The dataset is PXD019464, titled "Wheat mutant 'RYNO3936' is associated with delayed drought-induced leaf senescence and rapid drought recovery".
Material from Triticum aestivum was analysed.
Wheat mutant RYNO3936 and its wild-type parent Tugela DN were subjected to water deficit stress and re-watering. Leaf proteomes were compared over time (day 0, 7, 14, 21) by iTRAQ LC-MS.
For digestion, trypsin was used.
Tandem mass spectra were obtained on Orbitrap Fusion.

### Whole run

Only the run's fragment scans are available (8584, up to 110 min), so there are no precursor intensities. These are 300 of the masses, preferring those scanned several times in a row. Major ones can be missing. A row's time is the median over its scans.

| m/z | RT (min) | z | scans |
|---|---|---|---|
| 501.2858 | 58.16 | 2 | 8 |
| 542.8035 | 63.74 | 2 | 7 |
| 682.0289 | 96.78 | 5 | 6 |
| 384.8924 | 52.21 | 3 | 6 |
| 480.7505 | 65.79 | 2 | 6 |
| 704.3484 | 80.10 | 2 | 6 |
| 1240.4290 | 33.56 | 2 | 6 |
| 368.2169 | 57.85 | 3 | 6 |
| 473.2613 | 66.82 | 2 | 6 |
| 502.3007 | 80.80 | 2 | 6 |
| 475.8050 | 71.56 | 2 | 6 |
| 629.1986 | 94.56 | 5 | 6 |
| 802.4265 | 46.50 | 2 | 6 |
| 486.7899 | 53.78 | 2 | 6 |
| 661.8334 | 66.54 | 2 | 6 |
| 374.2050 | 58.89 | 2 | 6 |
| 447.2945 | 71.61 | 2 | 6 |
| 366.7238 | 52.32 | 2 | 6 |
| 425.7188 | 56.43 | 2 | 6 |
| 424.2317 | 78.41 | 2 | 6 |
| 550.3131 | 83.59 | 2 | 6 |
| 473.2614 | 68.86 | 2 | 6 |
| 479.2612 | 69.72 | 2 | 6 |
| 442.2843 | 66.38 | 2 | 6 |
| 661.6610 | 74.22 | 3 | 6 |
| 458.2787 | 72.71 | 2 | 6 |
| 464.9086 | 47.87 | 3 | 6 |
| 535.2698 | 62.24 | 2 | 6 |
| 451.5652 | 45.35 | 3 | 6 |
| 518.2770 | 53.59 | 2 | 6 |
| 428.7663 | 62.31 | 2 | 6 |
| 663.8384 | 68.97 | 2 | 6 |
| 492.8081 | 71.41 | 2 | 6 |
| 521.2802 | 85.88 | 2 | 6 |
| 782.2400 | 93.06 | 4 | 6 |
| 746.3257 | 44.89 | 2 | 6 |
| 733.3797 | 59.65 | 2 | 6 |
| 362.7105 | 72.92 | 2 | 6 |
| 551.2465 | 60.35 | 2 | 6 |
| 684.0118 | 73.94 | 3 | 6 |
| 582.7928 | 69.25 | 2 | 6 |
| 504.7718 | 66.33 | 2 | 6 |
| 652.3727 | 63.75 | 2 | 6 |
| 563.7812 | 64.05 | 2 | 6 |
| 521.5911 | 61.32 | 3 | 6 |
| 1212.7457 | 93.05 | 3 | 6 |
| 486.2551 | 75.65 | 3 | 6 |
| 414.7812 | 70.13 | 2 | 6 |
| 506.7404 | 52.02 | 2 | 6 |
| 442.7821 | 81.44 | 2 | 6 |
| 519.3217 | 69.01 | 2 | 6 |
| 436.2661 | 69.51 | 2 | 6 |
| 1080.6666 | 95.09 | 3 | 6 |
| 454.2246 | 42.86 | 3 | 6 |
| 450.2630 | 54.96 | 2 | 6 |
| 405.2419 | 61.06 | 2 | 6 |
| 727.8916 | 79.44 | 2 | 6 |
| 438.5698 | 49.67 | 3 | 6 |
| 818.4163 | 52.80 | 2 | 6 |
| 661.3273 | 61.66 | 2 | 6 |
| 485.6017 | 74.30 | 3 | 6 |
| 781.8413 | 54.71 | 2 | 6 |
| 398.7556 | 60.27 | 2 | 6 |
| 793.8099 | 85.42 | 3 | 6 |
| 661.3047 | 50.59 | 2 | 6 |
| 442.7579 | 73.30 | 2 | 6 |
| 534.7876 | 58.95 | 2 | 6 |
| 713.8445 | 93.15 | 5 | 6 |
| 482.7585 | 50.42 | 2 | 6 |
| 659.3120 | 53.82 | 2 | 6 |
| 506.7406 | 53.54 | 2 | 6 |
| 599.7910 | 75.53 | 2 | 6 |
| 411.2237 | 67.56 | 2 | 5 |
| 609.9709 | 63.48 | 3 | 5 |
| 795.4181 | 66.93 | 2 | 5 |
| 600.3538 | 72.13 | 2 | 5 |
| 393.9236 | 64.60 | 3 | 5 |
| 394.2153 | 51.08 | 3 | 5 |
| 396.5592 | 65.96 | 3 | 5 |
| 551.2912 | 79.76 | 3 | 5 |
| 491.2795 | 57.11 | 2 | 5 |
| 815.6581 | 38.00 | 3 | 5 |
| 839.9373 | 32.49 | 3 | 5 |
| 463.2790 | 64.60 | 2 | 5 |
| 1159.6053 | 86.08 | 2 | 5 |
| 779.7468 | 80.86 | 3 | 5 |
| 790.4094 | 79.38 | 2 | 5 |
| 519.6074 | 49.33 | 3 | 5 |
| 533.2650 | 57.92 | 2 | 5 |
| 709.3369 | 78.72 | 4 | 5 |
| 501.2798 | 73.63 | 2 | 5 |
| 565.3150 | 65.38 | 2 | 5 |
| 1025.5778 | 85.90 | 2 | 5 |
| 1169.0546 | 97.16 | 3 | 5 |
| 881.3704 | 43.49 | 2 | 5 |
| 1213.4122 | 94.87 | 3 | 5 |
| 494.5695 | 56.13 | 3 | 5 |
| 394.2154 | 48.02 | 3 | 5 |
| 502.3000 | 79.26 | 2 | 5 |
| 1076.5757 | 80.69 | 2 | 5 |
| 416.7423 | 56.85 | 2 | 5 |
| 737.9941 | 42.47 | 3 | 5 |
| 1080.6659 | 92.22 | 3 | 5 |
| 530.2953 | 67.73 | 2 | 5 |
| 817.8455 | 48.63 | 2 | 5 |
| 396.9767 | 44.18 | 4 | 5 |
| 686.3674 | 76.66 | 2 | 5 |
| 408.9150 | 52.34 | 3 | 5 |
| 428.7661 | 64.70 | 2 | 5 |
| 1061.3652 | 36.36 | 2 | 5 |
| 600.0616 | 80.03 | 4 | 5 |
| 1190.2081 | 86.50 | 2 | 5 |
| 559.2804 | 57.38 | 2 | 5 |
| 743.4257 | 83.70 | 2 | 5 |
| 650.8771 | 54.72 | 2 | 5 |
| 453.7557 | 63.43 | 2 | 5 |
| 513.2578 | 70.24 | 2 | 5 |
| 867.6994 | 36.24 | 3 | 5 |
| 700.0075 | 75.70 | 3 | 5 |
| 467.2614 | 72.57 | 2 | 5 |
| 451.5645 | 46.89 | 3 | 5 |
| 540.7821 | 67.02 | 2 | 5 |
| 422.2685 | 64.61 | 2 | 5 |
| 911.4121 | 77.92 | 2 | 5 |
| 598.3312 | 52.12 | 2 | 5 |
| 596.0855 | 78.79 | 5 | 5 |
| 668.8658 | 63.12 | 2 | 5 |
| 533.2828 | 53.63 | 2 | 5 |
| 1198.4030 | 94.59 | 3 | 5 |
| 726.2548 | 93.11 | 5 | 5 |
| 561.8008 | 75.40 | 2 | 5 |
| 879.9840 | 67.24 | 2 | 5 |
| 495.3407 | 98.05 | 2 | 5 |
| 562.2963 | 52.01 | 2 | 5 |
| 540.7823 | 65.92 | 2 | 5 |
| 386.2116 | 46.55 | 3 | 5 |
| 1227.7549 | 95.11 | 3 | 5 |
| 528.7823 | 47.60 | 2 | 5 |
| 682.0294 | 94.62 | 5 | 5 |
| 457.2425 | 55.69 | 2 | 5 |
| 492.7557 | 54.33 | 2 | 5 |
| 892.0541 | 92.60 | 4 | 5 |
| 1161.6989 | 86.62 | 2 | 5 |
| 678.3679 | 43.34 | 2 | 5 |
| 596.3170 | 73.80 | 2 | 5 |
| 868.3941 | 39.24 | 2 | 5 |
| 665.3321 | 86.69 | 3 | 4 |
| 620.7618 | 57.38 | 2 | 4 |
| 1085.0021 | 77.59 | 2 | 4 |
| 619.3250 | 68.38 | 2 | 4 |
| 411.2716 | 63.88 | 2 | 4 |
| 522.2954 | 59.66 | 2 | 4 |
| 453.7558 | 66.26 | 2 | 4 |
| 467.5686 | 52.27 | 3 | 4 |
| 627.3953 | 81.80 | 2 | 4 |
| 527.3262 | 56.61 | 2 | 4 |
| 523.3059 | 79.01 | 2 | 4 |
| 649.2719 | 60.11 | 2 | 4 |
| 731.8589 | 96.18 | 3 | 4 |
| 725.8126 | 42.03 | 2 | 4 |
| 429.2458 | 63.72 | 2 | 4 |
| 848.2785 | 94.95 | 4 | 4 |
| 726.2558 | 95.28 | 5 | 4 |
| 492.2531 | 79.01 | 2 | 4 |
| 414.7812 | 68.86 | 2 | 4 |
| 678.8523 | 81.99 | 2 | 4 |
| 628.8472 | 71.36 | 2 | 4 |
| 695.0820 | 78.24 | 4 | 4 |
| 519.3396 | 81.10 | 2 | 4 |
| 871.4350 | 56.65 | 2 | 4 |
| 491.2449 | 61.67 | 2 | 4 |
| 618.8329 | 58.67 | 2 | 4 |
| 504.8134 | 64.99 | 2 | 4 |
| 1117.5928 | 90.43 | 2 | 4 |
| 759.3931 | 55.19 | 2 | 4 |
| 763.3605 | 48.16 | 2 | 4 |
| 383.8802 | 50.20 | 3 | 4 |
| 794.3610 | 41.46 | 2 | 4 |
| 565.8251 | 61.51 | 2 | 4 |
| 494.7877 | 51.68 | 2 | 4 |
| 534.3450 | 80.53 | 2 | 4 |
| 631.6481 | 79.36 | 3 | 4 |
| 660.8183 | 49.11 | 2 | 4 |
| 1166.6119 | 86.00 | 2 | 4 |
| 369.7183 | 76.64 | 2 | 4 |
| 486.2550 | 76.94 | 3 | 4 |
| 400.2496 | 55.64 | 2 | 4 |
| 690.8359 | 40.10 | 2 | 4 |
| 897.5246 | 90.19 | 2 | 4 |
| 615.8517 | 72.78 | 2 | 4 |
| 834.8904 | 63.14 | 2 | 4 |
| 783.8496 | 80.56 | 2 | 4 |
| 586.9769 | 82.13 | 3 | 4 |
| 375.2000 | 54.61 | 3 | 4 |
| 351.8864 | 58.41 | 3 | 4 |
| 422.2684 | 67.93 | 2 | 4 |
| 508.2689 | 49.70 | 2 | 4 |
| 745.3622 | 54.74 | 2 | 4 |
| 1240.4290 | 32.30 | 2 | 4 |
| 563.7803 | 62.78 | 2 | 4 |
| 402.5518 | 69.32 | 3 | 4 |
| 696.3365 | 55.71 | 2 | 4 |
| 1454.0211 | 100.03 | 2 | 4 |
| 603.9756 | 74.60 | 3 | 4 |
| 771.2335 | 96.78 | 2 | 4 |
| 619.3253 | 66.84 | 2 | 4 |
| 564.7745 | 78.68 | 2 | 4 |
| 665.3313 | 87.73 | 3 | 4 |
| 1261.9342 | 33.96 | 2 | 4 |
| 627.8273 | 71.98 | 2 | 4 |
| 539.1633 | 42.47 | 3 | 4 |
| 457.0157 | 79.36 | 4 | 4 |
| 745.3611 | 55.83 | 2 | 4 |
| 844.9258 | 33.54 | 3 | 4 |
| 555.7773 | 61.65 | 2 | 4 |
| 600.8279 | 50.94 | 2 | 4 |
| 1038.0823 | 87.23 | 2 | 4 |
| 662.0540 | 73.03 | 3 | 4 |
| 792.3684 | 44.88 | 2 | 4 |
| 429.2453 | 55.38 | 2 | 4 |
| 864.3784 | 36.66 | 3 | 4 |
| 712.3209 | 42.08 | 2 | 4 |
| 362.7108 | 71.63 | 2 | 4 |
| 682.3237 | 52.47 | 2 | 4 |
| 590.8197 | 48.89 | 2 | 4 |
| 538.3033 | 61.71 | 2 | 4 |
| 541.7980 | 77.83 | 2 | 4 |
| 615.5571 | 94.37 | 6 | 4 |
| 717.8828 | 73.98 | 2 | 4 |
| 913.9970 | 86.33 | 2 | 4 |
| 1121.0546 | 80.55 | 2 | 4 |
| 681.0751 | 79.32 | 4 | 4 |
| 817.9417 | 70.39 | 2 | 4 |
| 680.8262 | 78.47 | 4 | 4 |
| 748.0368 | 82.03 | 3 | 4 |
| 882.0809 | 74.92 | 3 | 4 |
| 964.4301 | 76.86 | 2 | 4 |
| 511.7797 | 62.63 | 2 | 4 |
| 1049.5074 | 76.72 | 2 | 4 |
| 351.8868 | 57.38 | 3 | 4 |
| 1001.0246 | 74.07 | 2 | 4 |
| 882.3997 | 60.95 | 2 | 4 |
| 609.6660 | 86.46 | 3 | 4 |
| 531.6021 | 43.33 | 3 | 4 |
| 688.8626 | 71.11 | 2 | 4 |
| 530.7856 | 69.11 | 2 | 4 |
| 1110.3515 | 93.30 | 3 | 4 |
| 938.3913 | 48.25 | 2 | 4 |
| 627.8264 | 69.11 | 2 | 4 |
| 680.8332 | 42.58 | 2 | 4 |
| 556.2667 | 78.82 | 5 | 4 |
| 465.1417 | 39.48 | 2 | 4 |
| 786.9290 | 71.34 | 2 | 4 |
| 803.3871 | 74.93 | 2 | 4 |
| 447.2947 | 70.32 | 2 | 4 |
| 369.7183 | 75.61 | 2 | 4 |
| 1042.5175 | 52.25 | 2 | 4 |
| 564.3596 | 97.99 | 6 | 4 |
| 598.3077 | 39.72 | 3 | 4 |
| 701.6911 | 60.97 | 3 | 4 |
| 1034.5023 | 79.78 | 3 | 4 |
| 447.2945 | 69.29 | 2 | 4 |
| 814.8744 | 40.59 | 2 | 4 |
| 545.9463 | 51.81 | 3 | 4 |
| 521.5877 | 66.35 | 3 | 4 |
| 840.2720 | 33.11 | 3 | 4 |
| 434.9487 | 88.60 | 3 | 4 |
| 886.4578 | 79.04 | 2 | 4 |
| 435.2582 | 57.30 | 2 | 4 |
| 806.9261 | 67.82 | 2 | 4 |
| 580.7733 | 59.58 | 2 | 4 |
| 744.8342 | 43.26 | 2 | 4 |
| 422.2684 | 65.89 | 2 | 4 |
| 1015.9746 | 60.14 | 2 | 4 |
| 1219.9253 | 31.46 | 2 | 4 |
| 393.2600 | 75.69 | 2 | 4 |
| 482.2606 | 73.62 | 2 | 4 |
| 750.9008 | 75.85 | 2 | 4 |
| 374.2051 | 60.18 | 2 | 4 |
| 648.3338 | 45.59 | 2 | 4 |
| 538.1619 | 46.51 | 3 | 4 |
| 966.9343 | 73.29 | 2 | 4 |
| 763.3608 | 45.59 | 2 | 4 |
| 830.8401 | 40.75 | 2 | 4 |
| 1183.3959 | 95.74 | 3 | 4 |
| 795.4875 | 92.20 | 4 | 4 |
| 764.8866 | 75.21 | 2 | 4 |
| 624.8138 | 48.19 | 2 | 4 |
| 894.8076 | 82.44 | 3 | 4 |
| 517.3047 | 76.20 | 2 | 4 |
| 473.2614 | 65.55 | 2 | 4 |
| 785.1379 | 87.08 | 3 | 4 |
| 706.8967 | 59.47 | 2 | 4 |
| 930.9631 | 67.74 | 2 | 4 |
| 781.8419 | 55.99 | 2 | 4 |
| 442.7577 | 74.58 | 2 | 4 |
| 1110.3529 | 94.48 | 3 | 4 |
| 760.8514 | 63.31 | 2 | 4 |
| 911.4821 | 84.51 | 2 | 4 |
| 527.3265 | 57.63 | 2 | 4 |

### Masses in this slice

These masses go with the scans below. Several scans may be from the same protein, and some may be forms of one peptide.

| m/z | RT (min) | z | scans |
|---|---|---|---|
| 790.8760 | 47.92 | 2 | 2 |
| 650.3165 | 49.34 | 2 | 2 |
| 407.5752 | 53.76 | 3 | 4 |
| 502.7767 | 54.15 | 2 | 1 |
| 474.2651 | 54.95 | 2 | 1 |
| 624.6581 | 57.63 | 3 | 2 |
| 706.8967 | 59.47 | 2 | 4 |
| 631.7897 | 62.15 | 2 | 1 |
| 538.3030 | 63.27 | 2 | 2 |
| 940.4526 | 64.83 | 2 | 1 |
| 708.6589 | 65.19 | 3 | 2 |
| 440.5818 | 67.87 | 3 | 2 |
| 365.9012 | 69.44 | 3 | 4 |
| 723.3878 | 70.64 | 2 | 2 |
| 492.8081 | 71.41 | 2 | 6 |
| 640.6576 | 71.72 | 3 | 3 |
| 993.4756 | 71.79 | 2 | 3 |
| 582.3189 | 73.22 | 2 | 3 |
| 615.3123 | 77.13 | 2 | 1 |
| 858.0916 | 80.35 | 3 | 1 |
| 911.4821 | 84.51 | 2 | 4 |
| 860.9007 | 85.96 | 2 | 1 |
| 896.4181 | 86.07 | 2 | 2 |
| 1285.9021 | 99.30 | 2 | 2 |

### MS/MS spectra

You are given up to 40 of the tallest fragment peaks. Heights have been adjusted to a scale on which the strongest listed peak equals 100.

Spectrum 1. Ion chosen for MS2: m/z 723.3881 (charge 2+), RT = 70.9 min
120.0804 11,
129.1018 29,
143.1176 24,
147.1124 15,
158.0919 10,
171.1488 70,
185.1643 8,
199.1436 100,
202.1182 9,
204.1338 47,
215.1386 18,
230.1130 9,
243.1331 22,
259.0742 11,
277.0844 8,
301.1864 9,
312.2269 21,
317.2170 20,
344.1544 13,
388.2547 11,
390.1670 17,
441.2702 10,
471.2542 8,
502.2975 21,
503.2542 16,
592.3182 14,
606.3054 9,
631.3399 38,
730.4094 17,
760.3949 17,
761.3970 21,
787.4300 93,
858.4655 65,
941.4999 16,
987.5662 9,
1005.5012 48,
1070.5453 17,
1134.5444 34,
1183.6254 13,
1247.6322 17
Candidate sequences:
1. VVLEM[Oxidation]AGVENALGK (almost certain, 99%)
Peak identities: 147.1124 = y1; 204.1338 = y2; 317.2170 = y3; 388.2547 = y4; 502.2975 = y5; 631.3399 = y6; 730.4094 = y7; 787.4300 = y8; 858.4655 = y9; 1005.5012 = y10; 503.2542 = y10^2; 1134.5444 = y11; 1247.6322 = y12; 199.1436 = b2; 312.2269 = b3; 441.2702 = b4; 129.1018 = y1-H2O; 941.4999 = y10-CH4SO; 471.2542 = y10-CH4SO^2; 1070.5453 = y11-CH4SO; 1183.6254 = y12-CH4SO; 171.1488 = a2; 215.1386 = int(LE-CO); 243.1331 = int(LE); 259.0742 = int(EM[Oxidation]-H2O); 277.0844 = int(EM[Oxidation]); 390.1670 = int(LEM[Oxidation])

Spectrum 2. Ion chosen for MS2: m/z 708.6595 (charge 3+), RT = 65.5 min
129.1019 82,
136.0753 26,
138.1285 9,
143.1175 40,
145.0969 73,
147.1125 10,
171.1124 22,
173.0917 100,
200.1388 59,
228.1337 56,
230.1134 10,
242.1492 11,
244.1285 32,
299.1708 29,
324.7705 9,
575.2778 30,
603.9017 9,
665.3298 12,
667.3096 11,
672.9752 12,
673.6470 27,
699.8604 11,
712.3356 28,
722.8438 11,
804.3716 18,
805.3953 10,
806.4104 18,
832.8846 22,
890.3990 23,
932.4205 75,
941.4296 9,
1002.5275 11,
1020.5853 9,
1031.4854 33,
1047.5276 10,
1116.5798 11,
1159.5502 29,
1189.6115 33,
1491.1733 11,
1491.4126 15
Candidate sequences:
1. TAATDGYDAVQVGYHGVRED (almost certain, 99%)
Peak identities: 575.2778 = y5; 712.3356 = y6; 932.4205 = y8; 1031.4854 = y9; 1159.5502 = y10; 665.3298 = y12^2; 722.8438 = y13^2; 804.3716 = y14^2; 832.8846 = y15^2; 890.3990 = y16^2; 173.0917 = b2; 244.1285 = b3; 145.0969 = a2; 143.1175 = int(AV-CO); 171.1124 = int(AV); 200.1388 = int(VQ-CO); 228.1337 = int(VQ); 299.1708 = int(AVQ); 136.0753 = imm(Y)

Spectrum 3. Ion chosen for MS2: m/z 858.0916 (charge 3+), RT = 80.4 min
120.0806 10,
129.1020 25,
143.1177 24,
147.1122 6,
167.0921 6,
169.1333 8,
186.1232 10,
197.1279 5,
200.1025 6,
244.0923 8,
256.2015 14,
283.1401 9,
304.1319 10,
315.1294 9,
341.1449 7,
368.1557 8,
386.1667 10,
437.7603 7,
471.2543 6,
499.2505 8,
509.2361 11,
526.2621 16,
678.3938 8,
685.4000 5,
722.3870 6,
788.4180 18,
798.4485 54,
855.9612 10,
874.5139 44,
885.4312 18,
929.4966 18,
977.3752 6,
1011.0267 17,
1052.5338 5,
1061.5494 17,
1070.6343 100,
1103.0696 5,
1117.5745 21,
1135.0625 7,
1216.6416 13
Candidate sequences:
1. VGM[Oxidation]M[Oxidation]TYFDPENGKPVPVTVVGFR (highly likely, 90%)
Peak identities: 678.3938 = y6; 874.5139 = y8; 437.7603 = y8^2; 1070.6343 = y10; 685.4000 = y13^2; 798.4485 = y15^2; 855.9612 = y16^2; 929.4966 = y17^2; 1011.0267 = y18^2; 1061.5494 = y19^2; 1135.0625 = y20^2; 304.1319 = b3; 977.3752 = b8; 1103.0696 = y20-CH4SO^2; 129.1020 = a2; 169.1333 = int(PV-CO); 186.1232 = int(GK); 197.1279 = int(PV); 244.0923 = int(EN); 341.1449 = int(PEN); 526.2621 = int(PENGK); 120.0806 = imm(F)

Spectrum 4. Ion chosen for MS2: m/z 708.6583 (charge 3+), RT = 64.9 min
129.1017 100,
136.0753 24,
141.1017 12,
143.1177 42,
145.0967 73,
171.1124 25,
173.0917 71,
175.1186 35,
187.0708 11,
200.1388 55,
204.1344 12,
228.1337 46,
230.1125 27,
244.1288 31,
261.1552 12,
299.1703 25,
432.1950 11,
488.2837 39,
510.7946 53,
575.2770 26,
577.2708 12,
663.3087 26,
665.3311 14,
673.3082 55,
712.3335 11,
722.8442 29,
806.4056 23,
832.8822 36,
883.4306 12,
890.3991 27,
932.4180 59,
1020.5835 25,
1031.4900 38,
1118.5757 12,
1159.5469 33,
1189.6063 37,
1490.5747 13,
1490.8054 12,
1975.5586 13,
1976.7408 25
The same precursor as scan 2. The peaks in common include scan 2's y6, y8, y9, y10, y12^2, y13^2, y15^2 and y16^2.
Candidate sequences:
1. TAATDGYDAVQVGYHGVRED (almost certain, 99%)
Peak identities: 575.2770 = y5; 712.3335 = y6; 932.4180 = y8; 1031.4900 = y9; 1159.5469 = y10; 665.3311 = y12^2; 722.8442 = y13^2; 832.8822 = y15^2; 890.3991 = y16^2; 173.0917 = b2; 244.1288 = b3; 145.0967 = a2; 299.1703 = int(AVQ); 136.0753 = imm(Y)

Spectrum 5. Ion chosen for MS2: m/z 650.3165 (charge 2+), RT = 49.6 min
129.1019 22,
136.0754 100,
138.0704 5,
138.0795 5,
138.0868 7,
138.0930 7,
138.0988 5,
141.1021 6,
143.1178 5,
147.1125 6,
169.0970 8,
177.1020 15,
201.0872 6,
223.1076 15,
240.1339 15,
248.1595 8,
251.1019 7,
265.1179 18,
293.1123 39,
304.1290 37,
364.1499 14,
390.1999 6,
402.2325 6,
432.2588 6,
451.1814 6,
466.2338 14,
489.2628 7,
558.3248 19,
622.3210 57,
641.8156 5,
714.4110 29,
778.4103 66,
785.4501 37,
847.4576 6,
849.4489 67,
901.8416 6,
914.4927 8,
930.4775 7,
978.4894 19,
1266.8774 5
Candidate sequences:
1. ASYEAGVGVM[Oxidation]ATK (almost certain, 99%)
Peak identities: 147.1125 = y1; 248.1595 = y2; 466.2338 = y4; 622.3210 = y6; 778.4103 = y8; 849.4489 = y9; 978.4894 = y10; 451.1814 = b4; 129.1019 = y1-H2O; 402.2325 = y4-CH4SO; 558.3248 = y6-CH4SO; 714.4110 = y8-CH4SO; 785.4501 = y9-CH4SO; 914.4927 = y10-CH4SO; 304.1290 = b3-H2O; 201.0872 = int(EA); 223.1076 = int(SY-CO); 251.1019 = int(SY); 265.1179 = int(YE-CO); 293.1123 = int(YE); 364.1499 = int(YEA); 136.0754 = imm(Y)

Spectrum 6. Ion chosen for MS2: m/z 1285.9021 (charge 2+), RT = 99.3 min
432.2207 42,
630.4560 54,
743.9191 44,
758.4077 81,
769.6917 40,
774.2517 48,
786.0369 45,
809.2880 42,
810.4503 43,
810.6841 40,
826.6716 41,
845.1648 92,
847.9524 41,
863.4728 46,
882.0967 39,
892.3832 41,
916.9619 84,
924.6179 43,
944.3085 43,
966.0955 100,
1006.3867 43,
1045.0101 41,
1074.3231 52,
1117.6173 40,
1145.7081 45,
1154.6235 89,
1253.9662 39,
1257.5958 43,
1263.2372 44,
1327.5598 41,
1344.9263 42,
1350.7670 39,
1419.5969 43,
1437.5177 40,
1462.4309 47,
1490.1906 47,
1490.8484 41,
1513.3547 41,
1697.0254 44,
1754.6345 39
Candidate sequences: no reliable match

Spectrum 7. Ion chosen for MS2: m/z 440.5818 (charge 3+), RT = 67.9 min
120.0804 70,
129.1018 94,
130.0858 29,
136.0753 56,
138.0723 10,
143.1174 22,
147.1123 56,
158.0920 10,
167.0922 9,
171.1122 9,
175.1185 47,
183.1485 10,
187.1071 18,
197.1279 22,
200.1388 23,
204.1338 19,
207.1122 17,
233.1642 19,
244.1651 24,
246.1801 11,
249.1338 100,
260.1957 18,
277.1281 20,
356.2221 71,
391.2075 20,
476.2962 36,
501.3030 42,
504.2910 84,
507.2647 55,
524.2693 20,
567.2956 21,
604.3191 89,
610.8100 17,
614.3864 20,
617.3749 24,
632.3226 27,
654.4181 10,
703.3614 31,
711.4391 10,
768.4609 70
Candidate sequences:
1. RYALLADDGVVK (highly likely, 95%)
Peak identities: 147.1123 = y1; 246.1801 = y2; 632.3226 = y6; 703.3614 = y7; 391.2075 = b3; 504.2910 = b4; 617.3749 = b5; 129.1018 = y1-H2O; 130.0858 = y1-NH3; 476.2962 = a4; 136.0753 = imm(Y)

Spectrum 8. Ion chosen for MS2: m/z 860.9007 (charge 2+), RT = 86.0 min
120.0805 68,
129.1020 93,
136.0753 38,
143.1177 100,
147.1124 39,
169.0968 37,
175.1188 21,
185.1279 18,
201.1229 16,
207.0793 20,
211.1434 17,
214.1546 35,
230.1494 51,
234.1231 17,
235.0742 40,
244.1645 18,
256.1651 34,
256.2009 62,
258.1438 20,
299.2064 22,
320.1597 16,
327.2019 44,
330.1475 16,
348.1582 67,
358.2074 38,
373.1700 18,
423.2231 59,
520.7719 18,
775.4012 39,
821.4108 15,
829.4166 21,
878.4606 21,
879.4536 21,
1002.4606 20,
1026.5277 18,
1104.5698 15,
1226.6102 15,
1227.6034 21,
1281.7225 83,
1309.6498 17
Candidate sequences:
1. M[Oxidation]SIM[Oxidation]NSFINDIFEK (highly likely, 90%)
Peak identities: 147.1124 = y1; 423.2231 = y3; 878.4606 = y7; 1226.6102 = y10; 235.0742 = b2; 348.1582 = b3; 129.1020 = y1-H2O; 258.1438 = y2-H2O; 330.1475 = b3-H2O; 207.0793 = a2; 320.1597 = a3; 120.0805 = imm(F); 1227.6034 = y10 13C

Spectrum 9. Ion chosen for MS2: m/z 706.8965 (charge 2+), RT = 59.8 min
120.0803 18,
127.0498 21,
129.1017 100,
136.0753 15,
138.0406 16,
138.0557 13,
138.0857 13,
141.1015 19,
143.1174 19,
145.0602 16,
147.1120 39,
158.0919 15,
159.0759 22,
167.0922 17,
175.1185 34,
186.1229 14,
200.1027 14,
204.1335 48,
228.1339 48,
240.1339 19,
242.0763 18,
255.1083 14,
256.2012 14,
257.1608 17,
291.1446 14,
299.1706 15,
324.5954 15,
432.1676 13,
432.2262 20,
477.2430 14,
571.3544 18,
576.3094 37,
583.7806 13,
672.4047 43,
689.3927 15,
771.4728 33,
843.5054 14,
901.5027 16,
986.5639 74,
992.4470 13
Candidate sequences:
1. LNAQGSAVTPVTVR (almost certain, 99%)
Peak identities: 175.1185 = y1; 571.3544 = y5; 672.4047 = y6; 771.4728 = y7; 986.5639 = y10; 228.1339 = b2; 299.1706 = b3; 158.0919 = y1-NH3; 257.1608 = y2-NH3

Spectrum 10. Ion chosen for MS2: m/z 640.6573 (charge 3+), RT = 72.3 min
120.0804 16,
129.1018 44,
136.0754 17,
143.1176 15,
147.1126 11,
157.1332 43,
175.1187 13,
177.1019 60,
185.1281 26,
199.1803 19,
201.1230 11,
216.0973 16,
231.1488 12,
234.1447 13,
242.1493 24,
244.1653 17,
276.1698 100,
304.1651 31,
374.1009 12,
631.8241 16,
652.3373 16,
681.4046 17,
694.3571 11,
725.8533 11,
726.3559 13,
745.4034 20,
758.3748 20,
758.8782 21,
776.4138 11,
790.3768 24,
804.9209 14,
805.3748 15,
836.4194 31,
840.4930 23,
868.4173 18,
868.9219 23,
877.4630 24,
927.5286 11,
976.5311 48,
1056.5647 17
Candidate sequences:
1. ALGVEM[Oxidation]DLSDKPM[Oxidation]GLGVR (highly likely, 90%)
Peak identities: 175.1187 = y1; 745.4034 = y7; 652.3373 = y12^2; 725.8533 = y13^2; 790.3768 = y14^2; 868.4173 = y16^2; 185.1281 = b2; 242.1493 = b3; 681.4046 = y7-CH4SO; 758.3748 = y14-CH4SO^2; 836.4194 = y16-CH4SO^2; 157.1332 = a2; 726.3559 = y13^2 13C; 758.8782 = y14-CH4SO^2 13C; 868.9219 = y16^2 13C

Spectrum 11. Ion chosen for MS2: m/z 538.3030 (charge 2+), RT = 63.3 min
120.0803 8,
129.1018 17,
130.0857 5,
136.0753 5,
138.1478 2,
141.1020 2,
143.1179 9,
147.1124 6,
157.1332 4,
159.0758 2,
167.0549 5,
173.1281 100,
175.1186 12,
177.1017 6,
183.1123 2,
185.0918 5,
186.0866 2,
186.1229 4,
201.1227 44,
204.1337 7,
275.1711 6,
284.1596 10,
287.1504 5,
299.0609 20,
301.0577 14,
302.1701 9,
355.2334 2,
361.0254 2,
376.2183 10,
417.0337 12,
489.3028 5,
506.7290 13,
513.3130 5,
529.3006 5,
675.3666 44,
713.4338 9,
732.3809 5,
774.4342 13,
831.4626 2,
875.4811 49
Candidate sequences:
1. TVTVGELTAGK (almost certain, 99%)
Peak identities: 147.1124 = y1; 204.1337 = y2; 275.1711 = y3; 376.2183 = y4; 489.3028 = y5; 675.3666 = y7; 774.4342 = y8; 875.4811 = y9; 201.1227 = b2; 302.1701 = b3; 129.1018 = y1-H2O; 130.0857 = y1-NH3; 186.1229 = y2-H2O; 183.1123 = b2-H2O; 284.1596 = b3-H2O; 173.1281 = a2; 529.3006 = precursor-H2O^2

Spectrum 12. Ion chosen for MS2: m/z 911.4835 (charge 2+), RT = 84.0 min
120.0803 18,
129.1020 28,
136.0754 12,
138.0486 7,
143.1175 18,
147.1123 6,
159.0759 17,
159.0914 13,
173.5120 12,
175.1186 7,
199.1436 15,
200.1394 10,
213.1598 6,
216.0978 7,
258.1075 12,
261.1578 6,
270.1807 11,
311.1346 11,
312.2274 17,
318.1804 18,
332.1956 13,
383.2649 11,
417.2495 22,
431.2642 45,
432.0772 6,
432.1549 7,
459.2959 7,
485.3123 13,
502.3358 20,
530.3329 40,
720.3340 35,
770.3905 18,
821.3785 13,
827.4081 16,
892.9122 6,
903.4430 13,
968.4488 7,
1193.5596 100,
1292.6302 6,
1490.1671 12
Candidate sequences:
1. VVLFAVPGAFTPTC[Carbamidomethyl]SQK (almost certain, 99%)
Peak identities: 147.1123 = y1; 720.3340 = y6; 821.3785 = y7; 968.4488 = y8; 1193.5596 = y11; 1292.6302 = y12; 199.1436 = b2; 312.2274 = b3; 459.2959 = b4; 530.3329 = b5; 129.1020 = y1-H2O; 502.3358 = a5; 318.1804 = int(FAV); 332.1956 = int(LFA); 431.2642 = int(VLFA); 120.0803 = imm(F)

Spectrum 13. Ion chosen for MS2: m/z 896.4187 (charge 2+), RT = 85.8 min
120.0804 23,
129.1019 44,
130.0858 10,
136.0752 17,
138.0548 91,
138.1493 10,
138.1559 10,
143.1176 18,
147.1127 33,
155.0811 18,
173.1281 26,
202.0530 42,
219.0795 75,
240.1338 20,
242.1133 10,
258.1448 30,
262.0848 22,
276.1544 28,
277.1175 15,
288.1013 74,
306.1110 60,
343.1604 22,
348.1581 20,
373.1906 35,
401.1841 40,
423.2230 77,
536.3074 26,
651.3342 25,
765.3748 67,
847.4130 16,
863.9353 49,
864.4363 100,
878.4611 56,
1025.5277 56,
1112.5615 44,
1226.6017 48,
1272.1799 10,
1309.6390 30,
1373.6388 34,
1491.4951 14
Against scan 8, the neutral mass is about 71.04 Da heavier. Shared peaks include scan 8's y1, y3, y7 and y10. Moved by the same mass: scan 8's b2 to 306.1110 (b3 here).
Candidate sequences:
1. AM[Oxidation]SIM[Oxidation]NSFINDIFEK (almost certain, 99%)
Peak identities: 147.1127 = y1; 276.1544 = y2; 423.2230 = y3; 536.3074 = y4; 651.3342 = y5; 765.3748 = y6; 878.4611 = y7; 1025.5277 = y8; 1112.5615 = y9; 1226.6017 = y10; 1373.6388 = y11; 219.0795 = b2; 306.1110 = b3; 129.1019 = y1-H2O; 130.0858 = y1-NH3; 258.1448 = y2-H2O; 1309.6390 = y11-CH4SO; 155.0811 = b2-CH4SO; 242.1133 = b3-CH4SO; 288.1013 = b3-H2O; 401.1841 = b4-H2O; 262.0848 = int(M[Oxidation]N); 277.1175 = int(FE); 343.1604 = int(IND); 348.1581 = int(M[Oxidation]SI); 120.0804 = imm(F)

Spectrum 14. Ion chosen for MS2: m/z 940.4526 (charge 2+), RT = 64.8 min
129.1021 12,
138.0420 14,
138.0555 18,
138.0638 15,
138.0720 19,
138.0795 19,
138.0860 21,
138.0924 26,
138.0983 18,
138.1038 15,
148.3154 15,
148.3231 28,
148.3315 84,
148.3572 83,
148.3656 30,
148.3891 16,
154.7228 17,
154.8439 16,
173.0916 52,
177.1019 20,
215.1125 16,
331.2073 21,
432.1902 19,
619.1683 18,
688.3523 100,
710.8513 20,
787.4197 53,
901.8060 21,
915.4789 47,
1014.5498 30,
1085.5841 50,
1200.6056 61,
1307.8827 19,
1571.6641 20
Relative to scan 4, this peptide measures about 244.06 Da lighter. The peaks in common include that scan's b2. Moved by the same mass, divided by the ion's charge: scan 4's y5 to 331.2073 (y3 here), y8 to 688.3523 (y6 here), y9 to 787.4197 (y7 here), y10 to 915.4789 (y8 here), y15^2 to 710.8513 (y13^2 here).
Candidate sequences:
1. TAATDGYDAVQVGYHGVR (almost certain, 99%)
Peak identities: 331.2073 = y3; 688.3523 = y6; 787.4197 = y7; 915.4789 = y8; 1014.5498 = y9; 1085.5841 = y10; 1200.6056 = y11; 710.8513 = y13^2; 173.0916 = b2

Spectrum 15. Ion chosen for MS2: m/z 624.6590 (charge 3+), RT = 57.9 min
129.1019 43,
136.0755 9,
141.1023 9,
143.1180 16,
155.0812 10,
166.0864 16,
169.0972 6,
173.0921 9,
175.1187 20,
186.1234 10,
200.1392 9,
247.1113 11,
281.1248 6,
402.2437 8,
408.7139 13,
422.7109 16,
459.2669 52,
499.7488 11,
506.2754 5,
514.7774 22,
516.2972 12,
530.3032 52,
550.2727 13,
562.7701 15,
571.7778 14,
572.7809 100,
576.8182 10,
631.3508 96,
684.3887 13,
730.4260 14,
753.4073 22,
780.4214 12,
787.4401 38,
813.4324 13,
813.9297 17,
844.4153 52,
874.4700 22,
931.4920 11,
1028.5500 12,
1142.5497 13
Candidate sequences:
1. VM[Oxidation]LRPAC[Carbamidomethyl]PGSGVTAGGAVR (almost certain, 99%)
Peak identities: 175.1187 = y1; 402.2437 = y4; 459.2669 = y5; 530.3032 = y6; 631.3508 = y7; 730.4260 = y8; 787.4401 = y9; 874.4700 = y10; 931.4920 = y11; 1028.5500 = y12; 514.7774 = y12^2; 813.4324 = y17^2; 247.1113 = b2; 516.2972 = b4; 684.3887 = b6; 844.4153 = b7; 422.7109 = b7^2; 499.7488 = b9^2; 1142.5497 = b11; 571.7778 = b11^2; 780.4214 = b7-CH4SO; 562.7701 = b11-H2O^2; 141.1023 = int(PA-CO); 155.0812 = int(PG); 169.0972 = int(PA); 173.0921 = int(TA); 813.9297 = y17^2 13C

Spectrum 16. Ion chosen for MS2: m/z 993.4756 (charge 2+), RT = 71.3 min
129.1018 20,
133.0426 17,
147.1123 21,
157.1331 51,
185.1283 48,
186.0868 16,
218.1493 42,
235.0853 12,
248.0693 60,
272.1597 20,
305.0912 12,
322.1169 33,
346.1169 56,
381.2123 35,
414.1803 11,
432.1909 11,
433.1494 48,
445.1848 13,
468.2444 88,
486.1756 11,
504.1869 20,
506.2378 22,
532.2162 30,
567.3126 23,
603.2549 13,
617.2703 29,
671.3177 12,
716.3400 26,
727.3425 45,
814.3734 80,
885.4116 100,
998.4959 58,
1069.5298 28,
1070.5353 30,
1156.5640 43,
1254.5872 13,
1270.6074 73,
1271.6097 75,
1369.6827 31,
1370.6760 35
Candidate sequences: no peptide assigned

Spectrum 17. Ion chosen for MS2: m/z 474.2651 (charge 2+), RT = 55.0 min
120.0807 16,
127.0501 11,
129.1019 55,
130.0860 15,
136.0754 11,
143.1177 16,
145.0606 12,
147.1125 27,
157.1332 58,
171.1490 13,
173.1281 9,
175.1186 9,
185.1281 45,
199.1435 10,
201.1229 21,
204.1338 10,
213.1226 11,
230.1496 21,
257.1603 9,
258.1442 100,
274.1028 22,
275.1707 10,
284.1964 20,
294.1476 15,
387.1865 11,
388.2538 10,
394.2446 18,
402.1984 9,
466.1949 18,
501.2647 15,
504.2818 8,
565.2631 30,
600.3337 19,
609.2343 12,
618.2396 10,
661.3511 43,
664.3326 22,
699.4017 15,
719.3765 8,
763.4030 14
Candidate sequences:
1. ALVVVGDM[Oxidation]K (almost certain, 99%)
Peak identities: 147.1125 = y1; 294.1476 = y2; 466.1949 = y4; 565.2631 = y5; 664.3326 = y6; 763.4030 = y7; 185.1281 = b2; 284.1964 = b3; 129.1019 = y1-H2O; 130.0860 = y1-NH3; 230.1496 = y2-CH4SO; 402.1984 = y4-CH4SO; 501.2647 = y5-CH4SO; 600.3337 = y6-CH4SO; 699.4017 = y7-CH4SO; 157.1332 = a2

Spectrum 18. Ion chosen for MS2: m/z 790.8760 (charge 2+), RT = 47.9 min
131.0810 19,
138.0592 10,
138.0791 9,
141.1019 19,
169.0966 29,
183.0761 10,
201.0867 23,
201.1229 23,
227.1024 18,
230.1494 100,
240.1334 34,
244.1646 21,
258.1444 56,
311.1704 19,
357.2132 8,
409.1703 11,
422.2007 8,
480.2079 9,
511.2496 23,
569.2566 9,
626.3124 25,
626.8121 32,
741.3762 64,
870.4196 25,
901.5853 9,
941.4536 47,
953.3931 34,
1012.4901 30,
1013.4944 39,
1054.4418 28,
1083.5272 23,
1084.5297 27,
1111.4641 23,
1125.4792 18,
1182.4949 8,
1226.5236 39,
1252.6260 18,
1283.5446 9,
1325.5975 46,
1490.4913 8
Candidate sequences:
1. KMRPDWPTAC[Carbamidomethyl]YR (less likely, 20%)
2. PAAAAEGEEQHGGLSR with an M+1 precursor (less likely, 10%)
Peak identities for the leading candidate: 569.2566 = y4; 1012.4901 = b8; 1083.5272 = b9; 1226.5236 = b10-NH3; 1084.5297 = b9 13C

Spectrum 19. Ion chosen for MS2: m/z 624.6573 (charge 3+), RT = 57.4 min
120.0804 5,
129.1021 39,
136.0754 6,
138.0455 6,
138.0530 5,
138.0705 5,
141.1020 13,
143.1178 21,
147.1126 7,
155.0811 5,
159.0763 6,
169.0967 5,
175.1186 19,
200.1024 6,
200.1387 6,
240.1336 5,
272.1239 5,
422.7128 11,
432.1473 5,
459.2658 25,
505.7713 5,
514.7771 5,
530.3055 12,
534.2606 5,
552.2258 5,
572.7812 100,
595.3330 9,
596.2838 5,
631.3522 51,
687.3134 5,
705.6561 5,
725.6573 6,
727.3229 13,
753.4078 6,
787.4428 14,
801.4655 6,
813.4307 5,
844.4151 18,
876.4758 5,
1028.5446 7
Same precursor as scan 15. The peaks in common include that scan's y1, y5, y6, y7, y9, y12, y12^2 and y17^2.
Candidate sequences:
1. VM[Oxidation]LRPAC[Carbamidomethyl]PGSGVTAGGAVR (highly likely, 90%)
Peak identities: 175.1186 = y1; 459.2658 = y5; 530.3055 = y6; 631.3522 = y7; 787.4428 = y9; 1028.5446 = y12; 514.7771 = y12^2; 813.4307 = y17^2; 844.4151 = b7; 422.7128 = b7^2; 505.7713 = y12-H2O^2; 595.3330 = b5-H2O; 534.2606 = b10-H2O^2

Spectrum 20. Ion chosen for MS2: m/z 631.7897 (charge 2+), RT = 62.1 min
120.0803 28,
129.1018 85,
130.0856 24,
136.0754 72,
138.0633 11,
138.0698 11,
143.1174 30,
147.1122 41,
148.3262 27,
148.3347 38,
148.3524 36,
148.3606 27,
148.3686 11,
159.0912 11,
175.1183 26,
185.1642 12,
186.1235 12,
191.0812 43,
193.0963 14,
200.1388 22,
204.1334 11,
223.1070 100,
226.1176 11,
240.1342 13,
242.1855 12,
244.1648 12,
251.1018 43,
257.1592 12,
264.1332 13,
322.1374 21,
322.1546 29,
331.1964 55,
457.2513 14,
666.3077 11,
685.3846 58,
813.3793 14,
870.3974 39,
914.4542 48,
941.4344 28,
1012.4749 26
Candidate sequences:
1. SYAAGFGYDPSK (almost certain, 99%)
Peak identities: 147.1122 = y1; 331.1964 = y3; 666.3077 = y6; 813.3793 = y7; 870.3974 = y8; 941.4344 = y9; 1012.4749 = y10; 251.1018 = b2; 322.1374 = b3; 129.1018 = y1-H2O; 130.0856 = y1-NH3; 223.1070 = a2; 120.0803 = imm(F); 136.0754 = imm(Y)

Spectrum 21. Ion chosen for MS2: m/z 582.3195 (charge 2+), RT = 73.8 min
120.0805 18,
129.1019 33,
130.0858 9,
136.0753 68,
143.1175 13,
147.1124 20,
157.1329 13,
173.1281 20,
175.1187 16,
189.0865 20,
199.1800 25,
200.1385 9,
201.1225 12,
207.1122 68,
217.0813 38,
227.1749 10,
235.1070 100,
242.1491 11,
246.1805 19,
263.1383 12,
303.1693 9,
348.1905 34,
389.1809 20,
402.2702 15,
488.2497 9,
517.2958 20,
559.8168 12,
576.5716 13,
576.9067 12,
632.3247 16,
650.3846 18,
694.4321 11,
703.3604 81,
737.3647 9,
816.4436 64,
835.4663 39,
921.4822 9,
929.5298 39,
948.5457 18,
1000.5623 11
Relative to scan 7, this peptide measures about 156.10 Da lighter. Shared peaks include that scan's y1, y2, y6 and y7. Moved by the same mass: scan 7's b3 to 235.1070 (b2 here), b4 to 348.1905 (b3 here).
Candidate sequences:
1. YALLADDGVVK (almost certain, 99%)
Peak identities: 147.1124 = y1; 246.1805 = y2; 402.2702 = y4; 517.2958 = y5; 632.3247 = y6; 703.3604 = y7; 816.4436 = y8; 929.5298 = y9; 1000.5623 = y10; 235.1070 = b2; 348.1905 = b3; 129.1019 = y1-H2O; 130.0858 = y1-NH3; 207.1122 = a2; 199.1800 = int(LL-CO); 227.1749 = int(LL); 136.0753 = imm(Y)

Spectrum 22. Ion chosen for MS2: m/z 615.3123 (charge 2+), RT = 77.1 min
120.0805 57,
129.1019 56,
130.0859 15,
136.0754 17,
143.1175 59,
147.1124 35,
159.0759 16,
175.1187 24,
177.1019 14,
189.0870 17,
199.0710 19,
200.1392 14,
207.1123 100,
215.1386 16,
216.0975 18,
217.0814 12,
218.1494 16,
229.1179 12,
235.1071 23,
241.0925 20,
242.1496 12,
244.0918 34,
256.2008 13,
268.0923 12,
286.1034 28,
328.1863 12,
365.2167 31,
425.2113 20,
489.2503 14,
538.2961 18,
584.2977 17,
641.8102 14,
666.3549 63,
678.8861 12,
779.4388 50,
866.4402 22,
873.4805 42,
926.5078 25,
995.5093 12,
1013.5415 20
Candidate sequences:
1. DTSFIQIYSR (almost certain, 99%)
Peak identities: 175.1187 = y1; 425.2113 = y3; 538.2961 = y4; 666.3549 = y5; 779.4388 = y6; 926.5078 = y7; 1013.5415 = y8; 217.0814 = b2; 199.0710 = b2-H2O; 286.1034 = b3-H2O; 189.0870 = a2; 120.0805 = imm(F); 136.0754 = imm(Y)

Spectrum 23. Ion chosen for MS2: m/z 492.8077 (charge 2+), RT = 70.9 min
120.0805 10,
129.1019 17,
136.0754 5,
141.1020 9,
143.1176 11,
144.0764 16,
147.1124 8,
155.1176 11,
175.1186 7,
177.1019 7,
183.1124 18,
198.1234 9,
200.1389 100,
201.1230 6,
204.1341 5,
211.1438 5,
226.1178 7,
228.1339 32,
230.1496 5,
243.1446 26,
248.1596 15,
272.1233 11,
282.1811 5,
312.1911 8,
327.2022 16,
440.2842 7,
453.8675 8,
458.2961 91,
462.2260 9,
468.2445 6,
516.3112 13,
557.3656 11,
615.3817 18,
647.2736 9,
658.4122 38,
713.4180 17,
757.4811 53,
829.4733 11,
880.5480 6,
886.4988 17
Candidate sequences:
1. NLVTVPLTK (almost certain, 99%)
Peak identities: 147.1124 = y1; 248.1596 = y2; 458.2961 = y4; 557.3656 = y5; 658.4122 = y6; 757.4811 = y7; 228.1339 = b2; 327.2022 = b3; 129.1019 = y1-H2O; 230.1496 = y2-H2O; 440.2842 = y4-H2O; 200.1389 = a2; 183.1124 = int(VT-H2O); 201.1230 = int(VT); 211.1438 = int(PL); 312.1911 = int(PLT)

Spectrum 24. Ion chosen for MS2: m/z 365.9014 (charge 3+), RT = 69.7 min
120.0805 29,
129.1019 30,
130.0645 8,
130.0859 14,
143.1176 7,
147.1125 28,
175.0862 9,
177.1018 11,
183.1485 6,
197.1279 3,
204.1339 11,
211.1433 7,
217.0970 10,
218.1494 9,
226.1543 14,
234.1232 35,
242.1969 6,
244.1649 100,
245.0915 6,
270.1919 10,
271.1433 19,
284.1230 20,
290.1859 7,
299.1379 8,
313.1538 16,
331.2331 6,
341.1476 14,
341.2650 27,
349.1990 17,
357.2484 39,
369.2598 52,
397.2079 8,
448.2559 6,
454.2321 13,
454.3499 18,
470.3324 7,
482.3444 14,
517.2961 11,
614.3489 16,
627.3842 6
Candidate sequences:
1. RLVLPGELAK (almost certain, 99%)
Peak identities: 147.1125 = y1; 218.1494 = y2; 331.2331 = y3; 517.2961 = y5; 614.3489 = y6; 270.1919 = b2; 369.2598 = b3; 482.3444 = b4; 129.1019 = y1-H2O; 130.0859 = y1-NH3; 242.1969 = a2; 341.2650 = a3; 454.3499 = a4; 284.1230 = int(PGE); 397.2079 = int(LPGE)

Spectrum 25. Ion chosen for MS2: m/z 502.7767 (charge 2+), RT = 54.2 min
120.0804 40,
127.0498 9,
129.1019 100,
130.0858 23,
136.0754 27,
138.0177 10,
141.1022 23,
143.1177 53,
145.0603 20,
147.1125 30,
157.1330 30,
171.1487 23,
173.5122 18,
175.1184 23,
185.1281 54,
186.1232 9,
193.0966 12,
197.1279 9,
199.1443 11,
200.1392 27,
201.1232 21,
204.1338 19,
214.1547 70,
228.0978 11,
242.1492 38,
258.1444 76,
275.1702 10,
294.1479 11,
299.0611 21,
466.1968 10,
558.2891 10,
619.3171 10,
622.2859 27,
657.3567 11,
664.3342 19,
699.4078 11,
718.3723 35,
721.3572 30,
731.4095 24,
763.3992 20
Compared with scan 17, the neutral mass is about 57.02 Da heavier. The peaks in common include that scan's y1, y2, y4, y6 and y7. Moved by the same mass: that scan's b2 to 242.1492.
Candidate sequences:
1. [Carbamidomethyl]-ALVVVGDM[Oxidation]K (more likely than not, 70%)
Peak identities: 147.1125 = y1; 294.1479 = y2; 466.1968 = y4; 664.3342 = y6; 763.3992 = y7; 242.1492 = b2; 129.1019 = y1-H2O; 130.0858 = y1-NH3; 214.1547 = a2

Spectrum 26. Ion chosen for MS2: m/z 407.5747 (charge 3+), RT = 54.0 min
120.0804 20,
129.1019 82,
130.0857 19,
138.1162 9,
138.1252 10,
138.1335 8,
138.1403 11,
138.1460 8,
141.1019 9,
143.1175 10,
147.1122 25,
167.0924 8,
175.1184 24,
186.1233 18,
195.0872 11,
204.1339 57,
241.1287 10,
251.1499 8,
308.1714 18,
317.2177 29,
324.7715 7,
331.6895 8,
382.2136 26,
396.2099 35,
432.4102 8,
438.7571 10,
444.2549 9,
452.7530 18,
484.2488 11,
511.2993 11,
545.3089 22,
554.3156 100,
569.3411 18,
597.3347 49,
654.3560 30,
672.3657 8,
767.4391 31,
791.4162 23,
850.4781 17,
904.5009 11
Candidate sequences:
1. LTRPELGHLGK (almost certain, 99%)
Peak identities: 147.1122 = y1; 204.1339 = y2; 317.2177 = y3; 511.2993 = y5; 850.4781 = y8; 554.3156 = y10^2; 186.1233 = b3^2; 597.3347 = b5; 767.4391 = b7; 904.5009 = b8; 452.7530 = b8^2; 129.1019 = y1-H2O; 130.0857 = y1-NH3; 545.3089 = y10-H2O^2; 569.3411 = a5; 167.0924 = int(GH-CO); 195.0872 = int(GH); 251.1499 = int(HL); 308.1714 = int(LGH); 484.2488 = int(TRPE)

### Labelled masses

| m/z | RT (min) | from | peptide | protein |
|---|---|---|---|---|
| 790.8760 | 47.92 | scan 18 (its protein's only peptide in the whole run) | KMRPDWPTAC[Carbamidomethyl]YR (only a guess) | Uncharacterized protein (A0A3B5Z120), if the peptide is right (rests on one peptide) |
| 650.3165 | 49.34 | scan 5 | ASYEAGVGVM[Oxidation]ATK | Large ribosomal subunit protein uL3c (A0A9R1LA86) |
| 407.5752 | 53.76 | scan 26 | LTRPELGHLGK | Large ribosomal subunit protein uL3c (A0A9R1LA86) |
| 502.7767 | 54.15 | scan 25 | [Carbamidomethyl]-ALVVVGDM[Oxidation]K (uncertain) | Small ribosomal subunit protein uS5c (A0A9R1GTV3), if the peptide is right |
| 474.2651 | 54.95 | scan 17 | ALVVVGDM[Oxidation]K | Small ribosomal subunit protein uS5c (A0A9R1GTV3) |
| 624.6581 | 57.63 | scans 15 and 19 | VM[Oxidation]LRPAC[Carbamidomethyl]PGSGVTAGGAVR | Small ribosomal subunit protein uS5c (A0A9R1GTV3) |
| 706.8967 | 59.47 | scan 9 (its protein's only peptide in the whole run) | LNAQGSAVTPVTVR | Germin-like protein (A0A9R1EXC7) (rests on one peptide) |
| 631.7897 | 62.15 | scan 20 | SYAAGFGYDPSK | Lipocalin/cytosolic fatty-acid binding domain-containing protein (A0A7H4LN85) |
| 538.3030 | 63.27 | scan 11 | TVTVGELTAGK | Glutaredoxin-dependent peroxiredoxin (A0A3B6PKF7) |
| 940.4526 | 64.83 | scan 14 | TAATDGYDAVQVGYHGVR | Large ribosomal subunit protein uL3c (A0A9R1LA86) |
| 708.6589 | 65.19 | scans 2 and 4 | TAATDGYDAVQVGYHGVRED | Large ribosomal subunit protein uL3c (A0A9R1LA86) |
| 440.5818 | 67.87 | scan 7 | RYALLADDGVVK | Glutaredoxin-dependent peroxiredoxin (A0A3B6PKF7) |
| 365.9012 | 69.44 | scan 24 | RLVLPGELAK | Histone H2B.2 (P05621) (or a close relative) |
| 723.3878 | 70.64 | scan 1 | VVLEM[Oxidation]AGVENALGK | Small ribosomal subunit protein uS5c (A0A9R1GTV3) |
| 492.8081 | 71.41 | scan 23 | NLVTVPLTK | Small ribosomal subunit protein uS5c (A0A9R1GTV3) |
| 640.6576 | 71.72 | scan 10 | ALGVEM[Oxidation]DLSDKPM[Oxidation]GLGVR | Glutaredoxin-dependent peroxiredoxin (A0A3B6PKF7) |
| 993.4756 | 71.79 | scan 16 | unknown | - |
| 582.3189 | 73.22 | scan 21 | YALLADDGVVK | Glutaredoxin-dependent peroxiredoxin (A0A3B6PKF7) |
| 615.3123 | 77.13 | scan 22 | DTSFIQIYSR | Lipocalin/cytosolic fatty-acid binding domain-containing protein (A0A7H4LN85) |
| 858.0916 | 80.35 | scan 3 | VGM[Oxidation]M[Oxidation]TYFDPENGKPVPVTVVGFR | Large ribosomal subunit protein uL3c (A0A9R1LA86) |
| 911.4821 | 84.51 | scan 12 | VVLFAVPGAFTPTC[Carbamidomethyl]SQK | Glutaredoxin-dependent peroxiredoxin (A0A3B6PKF7) |
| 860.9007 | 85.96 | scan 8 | M[Oxidation]SIM[Oxidation]NSFINDIFEK | Histone H2B.2 (P05621) |
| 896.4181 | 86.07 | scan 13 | AM[Oxidation]SIM[Oxidation]NSFINDIFEK | Histone H2B.2 (P05621) |
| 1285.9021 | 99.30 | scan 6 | unknown | - |

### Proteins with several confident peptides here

- Scans 1, 15, 17, 19 and 23: 4 peptides of Small ribosomal subunit protein uS5c (CFC21_061520, A0A9R1GTV3). These scans cover residues 189-197, 224-232 and 249-281 of its 321 residues. Scan 25 may belong here too.
- Scans 2, 3, 4, 5, 14 and 26: 5 peptides of Large ribosomal subunit protein uL3c (CFC21_087215, A0A9R1LA86). These scans cover residues 41-76, 87-106 and 108-118 of its 264 residues.
- Scans 7, 10, 11, 12 and 21: 5 peptides of Glutaredoxin-dependent peroxiredoxin (LOC123136781, A0A3B6PKF7). These scans cover residues 88-98, 100-116, 173-190 and 193-204 of its 226 residues.
- Scans 8, 13 and 24: 3 peptides of Histone H2B.2 (P05621). These scans cover residues 84-98 and 125-134 of its 150 residues. 1 of the peptides could also come from a close relative.
- Scans 20 and 22: 2 peptides of Lipocalin/cytosolic fatty-acid binding domain-containing protein (CAMPLR22A2D_LOCUS4702, A0A7H4LN85). These scans cover residues 243-252 and 266-277 of its 339 residues.